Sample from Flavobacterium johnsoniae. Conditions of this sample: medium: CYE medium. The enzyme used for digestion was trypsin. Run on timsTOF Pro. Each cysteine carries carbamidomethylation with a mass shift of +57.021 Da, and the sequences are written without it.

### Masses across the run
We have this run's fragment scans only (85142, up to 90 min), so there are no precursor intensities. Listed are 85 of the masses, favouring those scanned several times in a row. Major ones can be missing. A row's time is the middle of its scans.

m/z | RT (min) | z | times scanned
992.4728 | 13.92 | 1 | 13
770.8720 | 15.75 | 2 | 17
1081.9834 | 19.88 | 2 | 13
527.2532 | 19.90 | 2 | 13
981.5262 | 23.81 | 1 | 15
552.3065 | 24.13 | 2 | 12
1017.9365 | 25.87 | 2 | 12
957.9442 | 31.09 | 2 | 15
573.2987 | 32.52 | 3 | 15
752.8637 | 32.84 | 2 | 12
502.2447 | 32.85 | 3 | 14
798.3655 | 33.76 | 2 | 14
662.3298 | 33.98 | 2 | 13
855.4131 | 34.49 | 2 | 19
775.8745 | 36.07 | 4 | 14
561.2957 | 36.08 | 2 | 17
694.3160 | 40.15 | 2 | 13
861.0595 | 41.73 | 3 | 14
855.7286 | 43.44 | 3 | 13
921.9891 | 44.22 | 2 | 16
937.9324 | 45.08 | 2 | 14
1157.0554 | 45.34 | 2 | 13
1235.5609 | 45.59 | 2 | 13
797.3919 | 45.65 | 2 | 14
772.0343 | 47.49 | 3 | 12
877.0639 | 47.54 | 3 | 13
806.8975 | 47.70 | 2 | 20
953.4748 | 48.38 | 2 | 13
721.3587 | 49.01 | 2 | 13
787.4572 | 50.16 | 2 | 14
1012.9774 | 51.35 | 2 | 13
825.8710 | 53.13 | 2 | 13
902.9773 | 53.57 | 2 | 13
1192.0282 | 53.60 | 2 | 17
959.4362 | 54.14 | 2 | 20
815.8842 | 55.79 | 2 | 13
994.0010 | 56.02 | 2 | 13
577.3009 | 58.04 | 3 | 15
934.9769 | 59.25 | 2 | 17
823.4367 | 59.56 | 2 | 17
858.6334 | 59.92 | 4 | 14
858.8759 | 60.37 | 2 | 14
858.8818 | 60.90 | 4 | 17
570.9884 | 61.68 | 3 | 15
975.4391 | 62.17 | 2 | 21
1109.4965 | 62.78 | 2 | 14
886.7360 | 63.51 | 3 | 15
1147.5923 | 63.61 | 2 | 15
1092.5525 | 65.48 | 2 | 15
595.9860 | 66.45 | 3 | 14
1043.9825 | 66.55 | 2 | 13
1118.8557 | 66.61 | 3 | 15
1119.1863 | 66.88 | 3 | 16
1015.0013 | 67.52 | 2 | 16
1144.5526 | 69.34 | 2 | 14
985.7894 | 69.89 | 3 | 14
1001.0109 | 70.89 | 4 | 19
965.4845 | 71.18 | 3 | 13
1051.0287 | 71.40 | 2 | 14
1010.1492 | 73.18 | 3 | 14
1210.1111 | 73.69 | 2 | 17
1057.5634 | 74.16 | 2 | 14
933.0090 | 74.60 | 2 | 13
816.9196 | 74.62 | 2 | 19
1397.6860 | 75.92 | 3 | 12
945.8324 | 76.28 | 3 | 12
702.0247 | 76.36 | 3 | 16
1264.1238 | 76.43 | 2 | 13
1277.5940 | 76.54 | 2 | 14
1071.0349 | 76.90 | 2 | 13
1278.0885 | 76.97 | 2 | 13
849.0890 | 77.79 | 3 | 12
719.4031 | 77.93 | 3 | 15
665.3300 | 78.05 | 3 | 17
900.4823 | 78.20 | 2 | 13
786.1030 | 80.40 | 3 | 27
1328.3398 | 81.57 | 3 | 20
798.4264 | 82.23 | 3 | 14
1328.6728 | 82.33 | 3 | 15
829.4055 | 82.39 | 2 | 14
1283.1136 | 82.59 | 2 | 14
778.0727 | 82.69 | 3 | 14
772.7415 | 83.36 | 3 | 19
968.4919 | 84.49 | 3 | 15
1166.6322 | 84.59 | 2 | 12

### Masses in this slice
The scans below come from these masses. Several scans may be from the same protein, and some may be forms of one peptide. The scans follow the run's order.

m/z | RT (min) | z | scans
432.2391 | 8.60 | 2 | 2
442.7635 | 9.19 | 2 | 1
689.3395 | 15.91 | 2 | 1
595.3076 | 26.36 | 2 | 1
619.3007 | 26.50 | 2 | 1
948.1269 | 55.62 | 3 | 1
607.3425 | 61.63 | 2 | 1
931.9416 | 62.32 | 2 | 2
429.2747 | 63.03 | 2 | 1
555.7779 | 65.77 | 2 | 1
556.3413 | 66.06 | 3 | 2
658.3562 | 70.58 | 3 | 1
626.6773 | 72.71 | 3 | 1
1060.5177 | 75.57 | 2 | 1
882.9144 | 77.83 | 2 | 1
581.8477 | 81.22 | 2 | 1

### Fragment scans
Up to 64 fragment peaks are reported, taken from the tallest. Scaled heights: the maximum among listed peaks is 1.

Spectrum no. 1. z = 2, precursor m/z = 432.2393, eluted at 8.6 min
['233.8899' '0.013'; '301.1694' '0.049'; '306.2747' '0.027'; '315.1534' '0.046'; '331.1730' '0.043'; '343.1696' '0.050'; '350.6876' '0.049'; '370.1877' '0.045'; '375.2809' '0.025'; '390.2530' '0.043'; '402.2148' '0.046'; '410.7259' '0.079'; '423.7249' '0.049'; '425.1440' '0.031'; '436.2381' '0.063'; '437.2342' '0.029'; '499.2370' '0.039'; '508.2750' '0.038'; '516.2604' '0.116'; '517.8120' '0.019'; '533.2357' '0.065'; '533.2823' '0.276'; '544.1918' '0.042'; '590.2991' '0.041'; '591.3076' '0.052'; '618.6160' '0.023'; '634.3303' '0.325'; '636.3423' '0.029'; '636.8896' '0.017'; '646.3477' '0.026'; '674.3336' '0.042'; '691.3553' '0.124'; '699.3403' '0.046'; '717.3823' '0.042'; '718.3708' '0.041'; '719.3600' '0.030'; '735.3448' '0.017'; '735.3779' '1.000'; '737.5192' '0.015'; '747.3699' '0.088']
Likeliest peptide: KTTPNFR
Confidence in the match: likely
Peak annotations: {"p-NH3^2": 423.7249, "y3": 436.2381, "y4-NH3": 516.2604, "y4": 533.2823, "y5": 634.3303, "y6": 735.3779}

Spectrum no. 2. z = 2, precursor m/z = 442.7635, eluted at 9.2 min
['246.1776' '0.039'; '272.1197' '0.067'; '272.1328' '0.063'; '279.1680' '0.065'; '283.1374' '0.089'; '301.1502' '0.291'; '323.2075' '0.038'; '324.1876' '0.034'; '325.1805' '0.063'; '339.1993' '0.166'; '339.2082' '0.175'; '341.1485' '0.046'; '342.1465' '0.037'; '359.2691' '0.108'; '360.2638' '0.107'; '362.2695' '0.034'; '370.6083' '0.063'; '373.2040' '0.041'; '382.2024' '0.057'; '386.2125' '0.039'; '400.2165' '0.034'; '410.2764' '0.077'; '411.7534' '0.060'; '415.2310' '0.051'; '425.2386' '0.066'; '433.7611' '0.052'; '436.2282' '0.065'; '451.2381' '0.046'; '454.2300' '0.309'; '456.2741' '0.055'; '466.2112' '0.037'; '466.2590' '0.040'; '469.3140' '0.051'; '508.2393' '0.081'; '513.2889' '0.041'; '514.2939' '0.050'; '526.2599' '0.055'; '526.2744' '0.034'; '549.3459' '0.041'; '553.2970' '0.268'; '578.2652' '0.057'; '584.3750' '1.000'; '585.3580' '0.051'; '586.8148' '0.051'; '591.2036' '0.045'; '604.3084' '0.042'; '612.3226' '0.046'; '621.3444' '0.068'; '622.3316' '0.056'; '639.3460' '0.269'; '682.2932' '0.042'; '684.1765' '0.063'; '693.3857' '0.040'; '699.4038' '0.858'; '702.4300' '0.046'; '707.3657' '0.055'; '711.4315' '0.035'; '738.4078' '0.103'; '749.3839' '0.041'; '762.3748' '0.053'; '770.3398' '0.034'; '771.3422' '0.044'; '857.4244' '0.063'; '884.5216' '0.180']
Likeliest peptide: GKDPQLVK
Confidence in the match: near certain
Peak annotations: {"y2": 246.1776, "b3-H2O": 283.1374, "b3": 301.1502, "PQL internal": 339.1993, "y3": 359.2691, "p-H2O^2": 433.7611, "DPQL internal": 454.2300, "y4-H2O": 469.3140, "b5": 526.2599, "y5": 584.3750, "b6": 639.3460, "y6": 699.4038, "b7": 738.4078, "p": 884.5216}

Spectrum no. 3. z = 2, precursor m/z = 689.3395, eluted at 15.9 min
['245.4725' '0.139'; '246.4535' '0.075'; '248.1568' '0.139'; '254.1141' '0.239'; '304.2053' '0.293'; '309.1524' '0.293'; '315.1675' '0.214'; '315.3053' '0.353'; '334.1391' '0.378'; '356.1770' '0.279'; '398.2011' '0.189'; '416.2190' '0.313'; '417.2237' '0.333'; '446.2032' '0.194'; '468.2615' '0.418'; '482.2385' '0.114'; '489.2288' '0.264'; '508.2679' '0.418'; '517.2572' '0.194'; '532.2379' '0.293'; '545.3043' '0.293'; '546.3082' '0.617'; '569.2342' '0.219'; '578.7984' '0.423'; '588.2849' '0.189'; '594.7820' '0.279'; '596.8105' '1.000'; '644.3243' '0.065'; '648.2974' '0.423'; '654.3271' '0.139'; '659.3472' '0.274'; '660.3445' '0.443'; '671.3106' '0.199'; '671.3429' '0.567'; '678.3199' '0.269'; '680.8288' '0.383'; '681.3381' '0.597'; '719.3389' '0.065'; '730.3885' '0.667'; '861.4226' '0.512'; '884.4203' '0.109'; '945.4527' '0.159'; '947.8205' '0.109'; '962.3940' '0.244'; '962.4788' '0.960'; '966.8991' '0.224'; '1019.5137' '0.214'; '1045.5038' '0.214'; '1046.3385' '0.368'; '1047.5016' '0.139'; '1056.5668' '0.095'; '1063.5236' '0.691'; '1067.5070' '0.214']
Likeliest peptide: ADKTTMANGIEAR
Confidence in the match: near certain
Peak annotations: {"b3": 315.1675, "b4-H2O": 398.2011, "b4": 416.2190, "b5": 517.2572, "y5": 545.3043, "b6": 648.2974, "y6": 659.3472, "p-NH3^2": 680.8288, "b7": 719.3389, "y7": 730.3885, "y8": 861.4226, "y9-NH3": 945.4527, "y9": 962.4788, "y10-H2O": 1045.5038, "y10": 1063.5236}

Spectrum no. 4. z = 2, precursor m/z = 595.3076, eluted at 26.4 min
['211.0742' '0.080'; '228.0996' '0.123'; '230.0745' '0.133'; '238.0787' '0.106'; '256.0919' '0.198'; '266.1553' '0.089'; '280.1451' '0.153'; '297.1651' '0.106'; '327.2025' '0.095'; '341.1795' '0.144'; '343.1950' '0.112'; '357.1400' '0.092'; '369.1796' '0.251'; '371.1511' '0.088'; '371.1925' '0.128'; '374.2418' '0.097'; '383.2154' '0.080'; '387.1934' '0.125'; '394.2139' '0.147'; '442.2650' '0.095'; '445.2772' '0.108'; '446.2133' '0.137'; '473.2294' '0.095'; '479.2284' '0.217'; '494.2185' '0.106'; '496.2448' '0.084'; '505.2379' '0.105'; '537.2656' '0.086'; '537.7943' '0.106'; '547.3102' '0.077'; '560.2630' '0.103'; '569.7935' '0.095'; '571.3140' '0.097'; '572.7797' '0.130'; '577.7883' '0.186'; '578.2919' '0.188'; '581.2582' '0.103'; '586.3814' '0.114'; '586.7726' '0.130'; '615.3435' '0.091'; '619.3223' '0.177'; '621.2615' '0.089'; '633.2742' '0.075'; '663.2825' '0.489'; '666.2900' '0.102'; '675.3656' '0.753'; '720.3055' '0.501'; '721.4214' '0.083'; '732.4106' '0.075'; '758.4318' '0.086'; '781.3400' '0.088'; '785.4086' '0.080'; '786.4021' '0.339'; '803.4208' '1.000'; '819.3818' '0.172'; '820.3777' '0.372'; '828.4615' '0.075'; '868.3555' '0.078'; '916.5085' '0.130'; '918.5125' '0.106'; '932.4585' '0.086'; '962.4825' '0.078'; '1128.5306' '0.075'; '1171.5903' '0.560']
Likeliest peptide: DGTLQTEALNK
Confidence in the match: near certain
Peak annotations: {"b3-H2O": 256.0919, "TLQ internal": 343.1950, "b4-H2O": 369.1796, "y3": 374.2418, "b4": 387.1934, "y4": 445.2772, "y10^2": 537.7943, "y6": 675.3656, "y7-H2O": 785.4086, "y7-NH3": 786.4021, "y7": 803.4208, "y8": 916.5085}
Probable co-eluting peptide: AEGIVGGNAMDR (2+), giving b4 371.1925, y7 720.3055, y8 819.3818, y9 932.4585

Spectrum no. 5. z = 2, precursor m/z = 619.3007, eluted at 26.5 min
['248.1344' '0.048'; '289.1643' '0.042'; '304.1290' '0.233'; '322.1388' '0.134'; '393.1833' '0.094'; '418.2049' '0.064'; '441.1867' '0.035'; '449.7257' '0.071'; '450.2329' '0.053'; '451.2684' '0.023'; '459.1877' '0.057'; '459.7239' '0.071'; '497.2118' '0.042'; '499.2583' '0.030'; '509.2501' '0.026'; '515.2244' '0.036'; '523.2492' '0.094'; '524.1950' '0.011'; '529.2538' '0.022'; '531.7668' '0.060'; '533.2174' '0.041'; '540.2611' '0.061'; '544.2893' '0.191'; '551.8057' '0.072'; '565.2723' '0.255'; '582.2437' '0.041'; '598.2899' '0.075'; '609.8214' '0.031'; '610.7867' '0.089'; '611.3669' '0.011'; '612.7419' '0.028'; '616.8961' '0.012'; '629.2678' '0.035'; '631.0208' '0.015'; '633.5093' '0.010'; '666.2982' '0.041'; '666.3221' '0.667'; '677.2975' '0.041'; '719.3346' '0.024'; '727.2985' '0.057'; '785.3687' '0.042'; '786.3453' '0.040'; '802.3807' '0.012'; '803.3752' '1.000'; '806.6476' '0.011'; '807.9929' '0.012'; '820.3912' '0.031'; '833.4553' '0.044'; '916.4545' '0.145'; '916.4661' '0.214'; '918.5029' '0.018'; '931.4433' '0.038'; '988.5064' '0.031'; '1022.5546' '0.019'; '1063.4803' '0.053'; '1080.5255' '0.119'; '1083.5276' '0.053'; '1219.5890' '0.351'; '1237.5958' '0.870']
Likeliest peptide: GTYIHTFENR
Confidence in the match: near certain
Peak annotations: {"y2": 289.1643, "b3-H2O": 304.1290, "b3": 322.1388, "y6-H2O^2": 393.1833, "y3": 418.2049, "y7-H2O^2": 449.7257, "HTFE internal": 515.2244, "b9-H2O^2": 523.2492, "y8^2": 540.2611, "y4": 565.2723, "p-NH3^2": 610.7867, "y5": 666.3221, "y6-H2O": 785.3687, "y6-NH3": 786.3453, "b7-H2O": 802.3807, "y6": 803.3752, "b7": 820.3912, "y7": 916.4661, "b8-H2O": 931.4433, "b9": 1063.4803, "p": 1237.5958}

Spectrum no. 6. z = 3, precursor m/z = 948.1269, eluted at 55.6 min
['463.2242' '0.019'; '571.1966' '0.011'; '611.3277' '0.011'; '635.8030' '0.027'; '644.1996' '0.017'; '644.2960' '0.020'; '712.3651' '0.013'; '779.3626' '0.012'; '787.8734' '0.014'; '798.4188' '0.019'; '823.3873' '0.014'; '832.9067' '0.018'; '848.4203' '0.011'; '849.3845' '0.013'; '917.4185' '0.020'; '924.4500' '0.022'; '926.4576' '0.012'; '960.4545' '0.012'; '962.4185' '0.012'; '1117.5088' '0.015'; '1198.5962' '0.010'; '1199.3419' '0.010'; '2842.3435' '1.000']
Likeliest peptide: NAIREDVGPGDYSSLACIPDTAHGQAK
Confidence in the match: very likely
Peak annotations: {"y6": 611.3277, "b12^2": 644.2960, "y7": 712.3651, "b15-NH3^2": 779.3626, "b15^2": 787.8734, "b7": 798.4188, "b16^2": 823.3873, "y17^2": 917.4185, "y9": 924.4500, "p": 2842.3435}

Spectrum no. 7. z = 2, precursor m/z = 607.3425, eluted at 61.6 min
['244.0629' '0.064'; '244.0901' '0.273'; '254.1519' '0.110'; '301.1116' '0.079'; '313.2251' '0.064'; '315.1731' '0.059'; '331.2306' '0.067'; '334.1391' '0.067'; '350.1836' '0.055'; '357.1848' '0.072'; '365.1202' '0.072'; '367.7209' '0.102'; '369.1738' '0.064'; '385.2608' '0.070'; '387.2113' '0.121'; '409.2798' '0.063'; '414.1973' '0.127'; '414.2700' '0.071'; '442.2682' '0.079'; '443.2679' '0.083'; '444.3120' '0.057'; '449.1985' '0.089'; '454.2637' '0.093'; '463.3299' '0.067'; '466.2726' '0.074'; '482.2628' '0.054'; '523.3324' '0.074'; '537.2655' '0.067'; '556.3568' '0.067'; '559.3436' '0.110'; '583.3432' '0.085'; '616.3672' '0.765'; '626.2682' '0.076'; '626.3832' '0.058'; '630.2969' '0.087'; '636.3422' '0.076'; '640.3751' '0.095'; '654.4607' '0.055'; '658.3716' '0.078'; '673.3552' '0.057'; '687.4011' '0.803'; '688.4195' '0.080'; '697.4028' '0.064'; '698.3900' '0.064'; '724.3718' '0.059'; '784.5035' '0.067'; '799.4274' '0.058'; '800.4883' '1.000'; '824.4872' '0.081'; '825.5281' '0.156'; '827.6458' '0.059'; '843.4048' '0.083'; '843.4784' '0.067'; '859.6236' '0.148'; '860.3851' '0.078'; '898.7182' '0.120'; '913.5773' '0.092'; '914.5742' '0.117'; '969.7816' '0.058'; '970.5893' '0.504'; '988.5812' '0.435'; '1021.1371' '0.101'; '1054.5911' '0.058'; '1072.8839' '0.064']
Likeliest peptide: DQGIIAGVELAK
Confidence in the match: near certain
Peak annotations: {"b2": 244.0901, "b3": 301.1116, "y3-H2O": 313.2251, "y3": 331.2306, "b4": 414.1973, "y4-H2O": 442.2682, "y5": 559.3436, "y6": 616.3672, "y7": 687.4011, "y8": 800.4883, "y9": 913.5773, "y10": 970.5893}

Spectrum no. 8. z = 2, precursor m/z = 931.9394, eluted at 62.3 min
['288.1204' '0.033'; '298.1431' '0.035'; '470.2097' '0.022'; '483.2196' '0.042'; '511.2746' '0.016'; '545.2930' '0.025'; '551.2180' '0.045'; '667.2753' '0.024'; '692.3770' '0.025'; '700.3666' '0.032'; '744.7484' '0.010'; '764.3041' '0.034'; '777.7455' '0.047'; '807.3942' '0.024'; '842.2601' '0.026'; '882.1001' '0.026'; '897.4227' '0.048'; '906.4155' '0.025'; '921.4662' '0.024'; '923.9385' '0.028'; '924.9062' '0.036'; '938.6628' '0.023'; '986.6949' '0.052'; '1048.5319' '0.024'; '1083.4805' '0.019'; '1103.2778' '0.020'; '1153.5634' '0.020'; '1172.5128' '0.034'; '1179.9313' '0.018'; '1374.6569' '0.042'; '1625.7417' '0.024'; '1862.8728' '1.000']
Likeliest peptide: APAENSNMQLDFEQIR
Confidence in the match: very likely
Peak annotations: {"b5": 483.2196, "b7-NH3": 667.2753, "y5": 692.3770, "y6": 807.3942, "y8": 1048.5319, "p": 1862.8728}

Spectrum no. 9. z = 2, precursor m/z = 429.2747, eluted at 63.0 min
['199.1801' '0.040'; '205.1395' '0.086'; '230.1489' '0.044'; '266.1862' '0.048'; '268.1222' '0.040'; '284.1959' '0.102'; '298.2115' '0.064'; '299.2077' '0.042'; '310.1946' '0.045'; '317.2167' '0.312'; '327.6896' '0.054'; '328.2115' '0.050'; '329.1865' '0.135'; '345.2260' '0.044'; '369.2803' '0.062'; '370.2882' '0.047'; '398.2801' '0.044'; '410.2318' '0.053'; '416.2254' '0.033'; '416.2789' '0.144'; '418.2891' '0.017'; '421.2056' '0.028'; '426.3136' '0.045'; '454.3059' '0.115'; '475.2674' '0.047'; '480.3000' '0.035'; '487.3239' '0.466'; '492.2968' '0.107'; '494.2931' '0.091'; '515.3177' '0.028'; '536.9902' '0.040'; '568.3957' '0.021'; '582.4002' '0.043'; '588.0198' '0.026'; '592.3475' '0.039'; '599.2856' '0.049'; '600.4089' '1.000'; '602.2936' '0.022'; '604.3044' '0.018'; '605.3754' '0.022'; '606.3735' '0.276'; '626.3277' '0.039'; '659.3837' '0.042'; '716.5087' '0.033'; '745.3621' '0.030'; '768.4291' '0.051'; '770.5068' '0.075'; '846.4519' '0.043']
Likeliest peptide: SGLLAVIGK
Confidence in the match: near certain
Peak annotations: {"a3": 230.1489, "GLL internal": 284.1959, "LLA internal": 298.2115, "y3-H2O": 299.2077, "y3": 317.2167, "y4": 416.2789, "y5": 487.3239, "y6": 600.4089, "y8": 770.5068}

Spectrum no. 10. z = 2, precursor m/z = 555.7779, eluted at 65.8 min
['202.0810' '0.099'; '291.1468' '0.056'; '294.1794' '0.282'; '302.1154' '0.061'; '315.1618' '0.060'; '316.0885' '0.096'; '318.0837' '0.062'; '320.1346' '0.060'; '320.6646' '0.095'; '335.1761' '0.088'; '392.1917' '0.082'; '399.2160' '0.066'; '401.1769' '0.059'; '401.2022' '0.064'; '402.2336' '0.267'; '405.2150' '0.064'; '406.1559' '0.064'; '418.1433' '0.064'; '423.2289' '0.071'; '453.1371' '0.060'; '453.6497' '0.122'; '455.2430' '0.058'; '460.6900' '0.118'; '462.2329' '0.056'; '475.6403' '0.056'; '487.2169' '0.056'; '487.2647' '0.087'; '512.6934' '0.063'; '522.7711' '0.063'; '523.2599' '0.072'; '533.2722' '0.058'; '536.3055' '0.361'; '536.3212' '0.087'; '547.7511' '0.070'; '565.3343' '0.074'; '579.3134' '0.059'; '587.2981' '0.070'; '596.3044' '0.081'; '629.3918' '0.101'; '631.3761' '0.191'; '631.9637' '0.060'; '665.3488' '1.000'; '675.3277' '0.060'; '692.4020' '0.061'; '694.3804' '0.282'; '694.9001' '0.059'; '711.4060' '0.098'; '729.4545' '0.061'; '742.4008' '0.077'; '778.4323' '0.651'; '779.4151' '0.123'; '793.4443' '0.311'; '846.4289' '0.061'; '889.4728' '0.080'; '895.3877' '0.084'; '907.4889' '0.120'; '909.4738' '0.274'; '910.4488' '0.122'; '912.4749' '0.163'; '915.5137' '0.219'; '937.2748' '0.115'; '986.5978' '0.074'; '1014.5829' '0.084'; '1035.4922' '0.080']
Likeliest peptide: SNMLELEFK
Confidence in the match: near certain
Peak annotations: {"b2": 202.0810, "y2": 294.1794, "y3-H2O": 405.2150, "y3": 423.2289, "y7^2": 455.2430, "y4": 536.3055, "y5": 665.3488, "y6": 778.4323, "y7": 909.4738}

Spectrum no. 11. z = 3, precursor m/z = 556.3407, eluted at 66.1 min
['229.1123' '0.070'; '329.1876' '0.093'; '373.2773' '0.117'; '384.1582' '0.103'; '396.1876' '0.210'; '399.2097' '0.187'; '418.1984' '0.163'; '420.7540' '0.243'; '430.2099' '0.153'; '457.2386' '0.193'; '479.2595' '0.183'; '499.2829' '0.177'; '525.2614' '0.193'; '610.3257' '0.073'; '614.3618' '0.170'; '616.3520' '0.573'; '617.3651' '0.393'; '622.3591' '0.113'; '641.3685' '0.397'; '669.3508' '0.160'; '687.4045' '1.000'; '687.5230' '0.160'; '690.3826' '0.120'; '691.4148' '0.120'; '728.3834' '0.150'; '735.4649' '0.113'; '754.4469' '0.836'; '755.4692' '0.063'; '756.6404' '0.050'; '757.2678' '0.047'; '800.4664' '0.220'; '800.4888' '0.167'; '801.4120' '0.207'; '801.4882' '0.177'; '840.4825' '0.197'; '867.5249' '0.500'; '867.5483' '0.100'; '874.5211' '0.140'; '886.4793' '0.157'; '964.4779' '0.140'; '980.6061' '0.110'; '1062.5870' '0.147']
Compared with scan 7, the neutral mass is about 453.33 Da heavier. The peaks in common include scan 7's y7 and y8. Moved by the same mass: that scan's b3 to 754.4469 (b7 here), b4 to 867.5249 (b8 here).
Likeliest peptide: LLVKDQGIIAGVELAK
Confidence in the match: toss-up
Peak annotations: {"y7": 687.4045, "b7": 754.4469, "y8": 800.4888, "b8": 867.5249, "b9": 980.6061}

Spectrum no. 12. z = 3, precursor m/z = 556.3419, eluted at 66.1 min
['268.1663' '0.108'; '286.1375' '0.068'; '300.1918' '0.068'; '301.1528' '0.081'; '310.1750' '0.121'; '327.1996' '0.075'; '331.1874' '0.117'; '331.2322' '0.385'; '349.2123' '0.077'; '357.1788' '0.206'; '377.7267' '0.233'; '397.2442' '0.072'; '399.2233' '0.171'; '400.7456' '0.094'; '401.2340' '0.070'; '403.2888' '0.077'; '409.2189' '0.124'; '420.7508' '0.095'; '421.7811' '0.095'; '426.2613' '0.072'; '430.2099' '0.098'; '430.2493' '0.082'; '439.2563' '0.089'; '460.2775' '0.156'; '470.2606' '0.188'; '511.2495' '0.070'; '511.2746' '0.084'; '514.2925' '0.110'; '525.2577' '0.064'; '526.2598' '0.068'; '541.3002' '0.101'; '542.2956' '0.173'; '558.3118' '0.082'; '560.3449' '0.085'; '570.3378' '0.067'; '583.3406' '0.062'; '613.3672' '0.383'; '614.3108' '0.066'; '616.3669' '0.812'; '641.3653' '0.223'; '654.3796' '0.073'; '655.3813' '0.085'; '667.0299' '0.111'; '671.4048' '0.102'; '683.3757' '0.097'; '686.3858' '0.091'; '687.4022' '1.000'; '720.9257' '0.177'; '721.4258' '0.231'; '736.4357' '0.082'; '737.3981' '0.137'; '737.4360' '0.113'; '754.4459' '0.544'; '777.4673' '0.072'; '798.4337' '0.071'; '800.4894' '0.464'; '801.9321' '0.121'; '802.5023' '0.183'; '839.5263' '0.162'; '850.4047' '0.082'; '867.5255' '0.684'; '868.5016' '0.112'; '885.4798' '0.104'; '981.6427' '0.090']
Compared with scan 7, the neutral mass is about 453.33 Da heavier. Shared peaks include scan 7's y3, y6, y7 and y8. Moved by the same mass: scan 7's b3 to 754.4459 (b7 here), b4 to 867.5255 (b8 here).
Likeliest peptide: LLVKDQGIIAGVELAK
Confidence in the match: near certain
Peak annotations: {"GVE internal": 286.1375, "y3": 331.2322, "b6^2": 349.2123, "AGVE internal": 357.1788, "b7^2": 377.7267, "GVEL internal": 399.2233, "y8^2": 400.7456, "y4": 460.2775, "y6": 616.3669, "y7": 687.4022, "y14^2": 720.9257, "y14^2 M+1": 721.4258, "b7-H2O": 736.4357, "b7": 754.4459, "y15^2": 777.4673, "y8": 800.4894, "b8": 867.5255}

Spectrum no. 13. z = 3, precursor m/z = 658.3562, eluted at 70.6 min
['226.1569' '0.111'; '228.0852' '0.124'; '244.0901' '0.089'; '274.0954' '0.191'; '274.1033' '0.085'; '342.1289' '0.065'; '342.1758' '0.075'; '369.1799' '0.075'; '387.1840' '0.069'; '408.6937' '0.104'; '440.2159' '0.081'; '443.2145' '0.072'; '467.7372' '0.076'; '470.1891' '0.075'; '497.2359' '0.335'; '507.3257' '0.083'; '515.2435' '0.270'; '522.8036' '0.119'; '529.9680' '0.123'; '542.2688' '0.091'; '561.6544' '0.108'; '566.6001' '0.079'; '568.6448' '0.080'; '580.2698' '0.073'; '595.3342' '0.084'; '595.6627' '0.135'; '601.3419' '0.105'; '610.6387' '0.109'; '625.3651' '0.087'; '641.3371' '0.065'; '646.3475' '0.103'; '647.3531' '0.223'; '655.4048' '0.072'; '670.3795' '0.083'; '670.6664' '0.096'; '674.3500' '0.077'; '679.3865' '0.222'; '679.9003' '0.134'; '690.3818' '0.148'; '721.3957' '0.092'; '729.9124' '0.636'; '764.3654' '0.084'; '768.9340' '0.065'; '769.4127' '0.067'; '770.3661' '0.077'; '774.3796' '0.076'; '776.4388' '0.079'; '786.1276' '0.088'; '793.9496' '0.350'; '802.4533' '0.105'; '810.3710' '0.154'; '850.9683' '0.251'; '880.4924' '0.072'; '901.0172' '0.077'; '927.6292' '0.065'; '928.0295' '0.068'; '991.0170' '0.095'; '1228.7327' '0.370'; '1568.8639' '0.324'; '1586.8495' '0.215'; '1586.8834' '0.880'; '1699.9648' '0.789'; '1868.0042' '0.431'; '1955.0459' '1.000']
Relative to scan 4, the neutral mass is about 783.45 Da heavier. Recurring here: that scan's b4. Moved by the same mass: that scan's y4 to 1228.7327 (y11 here), y7 to 1586.8834 (y14 here), y8 to 1699.9648 (y15 here).
Likeliest peptide: DGTLQTEALNKLNELSVK
Confidence in the match: very likely
Peak annotations: {"b3": 274.1033, "b4-H2O": 369.1799, "b4": 387.1840, "b5-H2O": 497.2359, "b5": 515.2435, "y9^2": 522.8036, "y12-H2O^2": 670.3795, "y12^2": 679.3865, "y13-NH3^2": 721.3957, "y13^2": 729.9124, "y14^2": 793.9496, "y7": 802.4533, "y16^2": 901.0172, "y11": 1228.7327, "y14-H2O": 1568.8639, "y14": 1586.8834, "y15": 1699.9648}

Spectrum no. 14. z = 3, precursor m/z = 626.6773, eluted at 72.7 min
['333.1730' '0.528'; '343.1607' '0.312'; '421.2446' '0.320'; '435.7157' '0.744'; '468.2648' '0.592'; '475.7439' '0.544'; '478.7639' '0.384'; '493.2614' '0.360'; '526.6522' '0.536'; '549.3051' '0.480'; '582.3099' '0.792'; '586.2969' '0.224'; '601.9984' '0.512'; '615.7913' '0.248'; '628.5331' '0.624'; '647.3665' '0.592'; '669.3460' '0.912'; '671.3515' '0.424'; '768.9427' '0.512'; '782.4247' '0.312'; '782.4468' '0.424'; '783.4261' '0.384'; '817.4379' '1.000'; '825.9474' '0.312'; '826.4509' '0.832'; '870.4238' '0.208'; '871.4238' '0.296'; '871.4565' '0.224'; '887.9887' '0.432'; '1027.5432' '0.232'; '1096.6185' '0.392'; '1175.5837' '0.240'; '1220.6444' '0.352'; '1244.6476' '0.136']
Likeliest peptide: NLDEIREILLSNGVHR
Confidence in the match: near certain
Peak annotations: {"b3": 343.1607, "b7^2": 435.7157, "y4": 468.2648, "y5": 582.3099, "y11^2": 647.3665, "y6": 669.3460, "y7": 782.4247, "y14-NH3^2": 817.4379, "y14^2": 825.9474, "b7": 870.4238, "b9": 1096.6185}

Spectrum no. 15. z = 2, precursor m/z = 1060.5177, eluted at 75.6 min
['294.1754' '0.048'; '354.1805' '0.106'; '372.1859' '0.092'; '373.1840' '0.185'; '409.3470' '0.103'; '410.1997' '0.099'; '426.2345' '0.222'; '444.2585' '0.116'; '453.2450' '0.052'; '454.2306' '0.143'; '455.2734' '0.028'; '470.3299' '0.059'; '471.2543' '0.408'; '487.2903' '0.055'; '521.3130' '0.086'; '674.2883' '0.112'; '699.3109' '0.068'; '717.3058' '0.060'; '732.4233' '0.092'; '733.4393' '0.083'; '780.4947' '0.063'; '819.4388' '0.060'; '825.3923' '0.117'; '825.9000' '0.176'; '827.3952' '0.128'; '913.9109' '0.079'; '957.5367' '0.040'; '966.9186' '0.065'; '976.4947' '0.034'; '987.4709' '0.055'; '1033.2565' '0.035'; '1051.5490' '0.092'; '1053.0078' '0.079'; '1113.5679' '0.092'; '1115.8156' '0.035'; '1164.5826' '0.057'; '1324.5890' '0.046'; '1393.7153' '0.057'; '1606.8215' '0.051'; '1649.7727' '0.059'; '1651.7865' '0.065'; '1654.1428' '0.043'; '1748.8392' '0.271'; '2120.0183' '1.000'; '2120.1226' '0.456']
Likeliest peptide: GTVNVPCDLTSEDFDLPLK
Confidence in the match: very likely
Peak annotations: {"b4-H2O": 354.1805, "b4": 372.1859, "b5-H2O": 453.2450, "b5-NH3": 454.2306, "y4": 470.3299, "b5": 471.2543, "y6": 732.4233, "y14^2": 825.3923, "y14^2 M+1": 825.9000, "y8": 976.4947, "y10": 1164.5826, "y14": 1649.7727, "y15": 1748.8392, "p": 2120.0183}

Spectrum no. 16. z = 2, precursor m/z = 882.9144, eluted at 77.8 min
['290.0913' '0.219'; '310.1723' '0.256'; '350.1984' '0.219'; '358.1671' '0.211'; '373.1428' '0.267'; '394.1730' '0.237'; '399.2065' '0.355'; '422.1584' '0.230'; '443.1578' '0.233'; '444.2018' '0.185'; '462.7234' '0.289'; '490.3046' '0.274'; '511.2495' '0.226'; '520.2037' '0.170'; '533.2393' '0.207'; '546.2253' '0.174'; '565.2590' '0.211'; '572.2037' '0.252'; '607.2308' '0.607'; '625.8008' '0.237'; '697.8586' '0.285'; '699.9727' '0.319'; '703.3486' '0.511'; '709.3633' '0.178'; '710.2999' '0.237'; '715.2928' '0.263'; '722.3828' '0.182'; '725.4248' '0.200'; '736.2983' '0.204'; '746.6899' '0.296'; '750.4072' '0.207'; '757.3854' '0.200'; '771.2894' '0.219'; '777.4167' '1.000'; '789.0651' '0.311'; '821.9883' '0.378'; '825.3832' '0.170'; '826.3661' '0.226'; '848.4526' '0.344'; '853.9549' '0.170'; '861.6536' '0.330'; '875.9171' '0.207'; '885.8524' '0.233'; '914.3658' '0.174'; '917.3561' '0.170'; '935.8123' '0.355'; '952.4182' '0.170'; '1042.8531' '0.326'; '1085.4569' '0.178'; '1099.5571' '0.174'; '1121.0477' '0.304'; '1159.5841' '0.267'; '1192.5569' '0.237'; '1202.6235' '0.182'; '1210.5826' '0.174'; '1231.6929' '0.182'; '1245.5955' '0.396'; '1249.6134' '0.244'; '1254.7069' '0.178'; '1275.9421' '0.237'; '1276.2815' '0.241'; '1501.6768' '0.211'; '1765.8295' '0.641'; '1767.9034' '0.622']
Likeliest peptide: NEEFSFYAPFSELGK
Confidence in the match: very likely
Peak annotations: {"b3": 373.1428, "b4": 520.2037, "b5": 607.2308, "b6-H2O": 736.2983, "y7": 777.4167, "y8": 848.4526, "b7": 917.3561, "b9": 1085.4569, "y11": 1245.5955}

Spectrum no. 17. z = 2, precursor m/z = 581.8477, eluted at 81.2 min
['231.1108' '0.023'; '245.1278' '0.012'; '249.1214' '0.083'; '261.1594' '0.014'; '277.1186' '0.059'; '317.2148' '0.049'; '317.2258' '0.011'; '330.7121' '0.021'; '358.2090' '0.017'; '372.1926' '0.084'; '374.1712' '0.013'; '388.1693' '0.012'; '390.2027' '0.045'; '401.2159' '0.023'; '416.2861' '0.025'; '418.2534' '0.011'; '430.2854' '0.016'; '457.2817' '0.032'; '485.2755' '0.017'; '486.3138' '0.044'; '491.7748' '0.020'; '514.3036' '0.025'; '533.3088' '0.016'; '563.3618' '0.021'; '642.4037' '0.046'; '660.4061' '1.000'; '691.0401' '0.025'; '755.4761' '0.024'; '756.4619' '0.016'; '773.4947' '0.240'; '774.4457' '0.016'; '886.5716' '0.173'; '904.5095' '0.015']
Likeliest peptide: EFLIPFVGLK
Confidence in the match: near certain
Peak annotations: {"PF internal": 245.1278, "a2": 249.1214, "FL internal": 261.1594, "b2": 277.1186, "y3": 317.2148, "y6^2": 330.7121, "b3-H2O": 372.1926, "b3": 390.2027, "PFVG internal": 401.2159, "y4": 416.2861, "IPFV internal": 457.2817, "b4-H2O": 485.2755, "PFVGL internal": 514.3036, "y5": 563.3618, "y6": 660.4061, "y7-NH3": 756.4619, "y7": 773.4947, "y8": 886.5716}

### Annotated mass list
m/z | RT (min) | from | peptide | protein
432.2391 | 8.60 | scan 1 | KTTPNFR (uncertain) | Probable nicotinate-nucleotide pyrophosphorylase [carboxylating] (A5FE64), if the peptide is right
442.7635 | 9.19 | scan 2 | GKDPQLVK | asparagine synthase (glutamine-hydrolyzing) (A0A1M5PR54)
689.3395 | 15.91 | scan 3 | ADKTTMANGIEAR | asparagine synthase (glutamine-hydrolyzing) (A0A1M5PR54)
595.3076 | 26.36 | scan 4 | DGTLQTEALNK | Uncharacterized metal-binding protein YceD, DUF177 family (A0A1M5TIU1)
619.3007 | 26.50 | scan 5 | GTYIHTFENR | Two component transcriptional regulator, LytTR family (A0A1M5JDD1)
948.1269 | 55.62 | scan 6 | NAIREDVGPGDYSSLACIPDTAHGQAK | Probable nicotinate-nucleotide pyrophosphorylase [carboxylating] (A5FE64)
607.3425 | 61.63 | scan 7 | DQGIIAGVELAK | Probable nicotinate-nucleotide pyrophosphorylase [carboxylating] (A5FE64)
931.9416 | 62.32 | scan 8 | APAENSNMQLDFEQIR | Two component transcriptional regulator, LytTR family (A0A1M5JDD1)
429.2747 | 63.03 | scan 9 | SGLLAVIGK | asparagine synthase (glutamine-hydrolyzing) (A0A1M5PR54)
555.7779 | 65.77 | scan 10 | SNMLELEFK | Uncharacterized metal-binding protein YceD, DUF177 family (A0A1M5TIU1)
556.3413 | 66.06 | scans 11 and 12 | LLVKDQGIIAGVELAK | Probable nicotinate-nucleotide pyrophosphorylase [carboxylating] (A5FE64)
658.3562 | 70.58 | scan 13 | DGTLQTEALNKLNELSVK | Uncharacterized metal-binding protein YceD, DUF177 family (A0A1M5TIU1)
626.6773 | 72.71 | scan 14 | NLDEIREILLSNGVHR | Probable nicotinate-nucleotide pyrophosphorylase [carboxylating] (A5FE64)
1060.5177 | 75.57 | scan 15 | GTVNVPCDLTSEDFDLPLK | Uncharacterized metal-binding protein YceD, DUF177 family (A0A1M5TIU1)
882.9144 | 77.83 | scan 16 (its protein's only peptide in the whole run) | NEEFSFYAPFSELGK | prolyl oligopeptidase (A0A1M5JMP6) (rests on one peptide)
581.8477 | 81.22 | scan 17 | EFLIPFVGLK | Uncharacterized metal-binding protein YceD, DUF177 family (A0A1M5TIU1)

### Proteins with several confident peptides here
- Scans 2, 3 and 9: 3 peptides of asparagine synthase (glutamine-hydrolyzing) (SAMN05444388_1069, A0A1M5PR54). These scans cover residues 2-18 and 372-384 of its 537 residues.
- Scans 4, 10, 13, 15 and 17: 5 peptides of Uncharacterized metal-binding protein YceD, DUF177 family (SAMN05444388_111147, A0A1M5TIU1). These scans cover residues 6-15, 53-61, 64-82 and 137-154 of its 180 residues.
- Scans 5 and 8: 2 peptides of Two component transcriptional regulator, LytTR family (SAMN05444388_102482, A0A1M5JDD1). These scans cover residues 119-134 and 174-183 of its 255 residues.
- Scans 6, 7, 12 and 14: 4 peptides of Probable nicotinate-nucleotide pyrophosphorylase [carboxylating] (Fjoh_3488, A5FE64). These scans cover residues 17-59 and 205-220 of its 285 residues. Scans 1 and 11 may belong here too.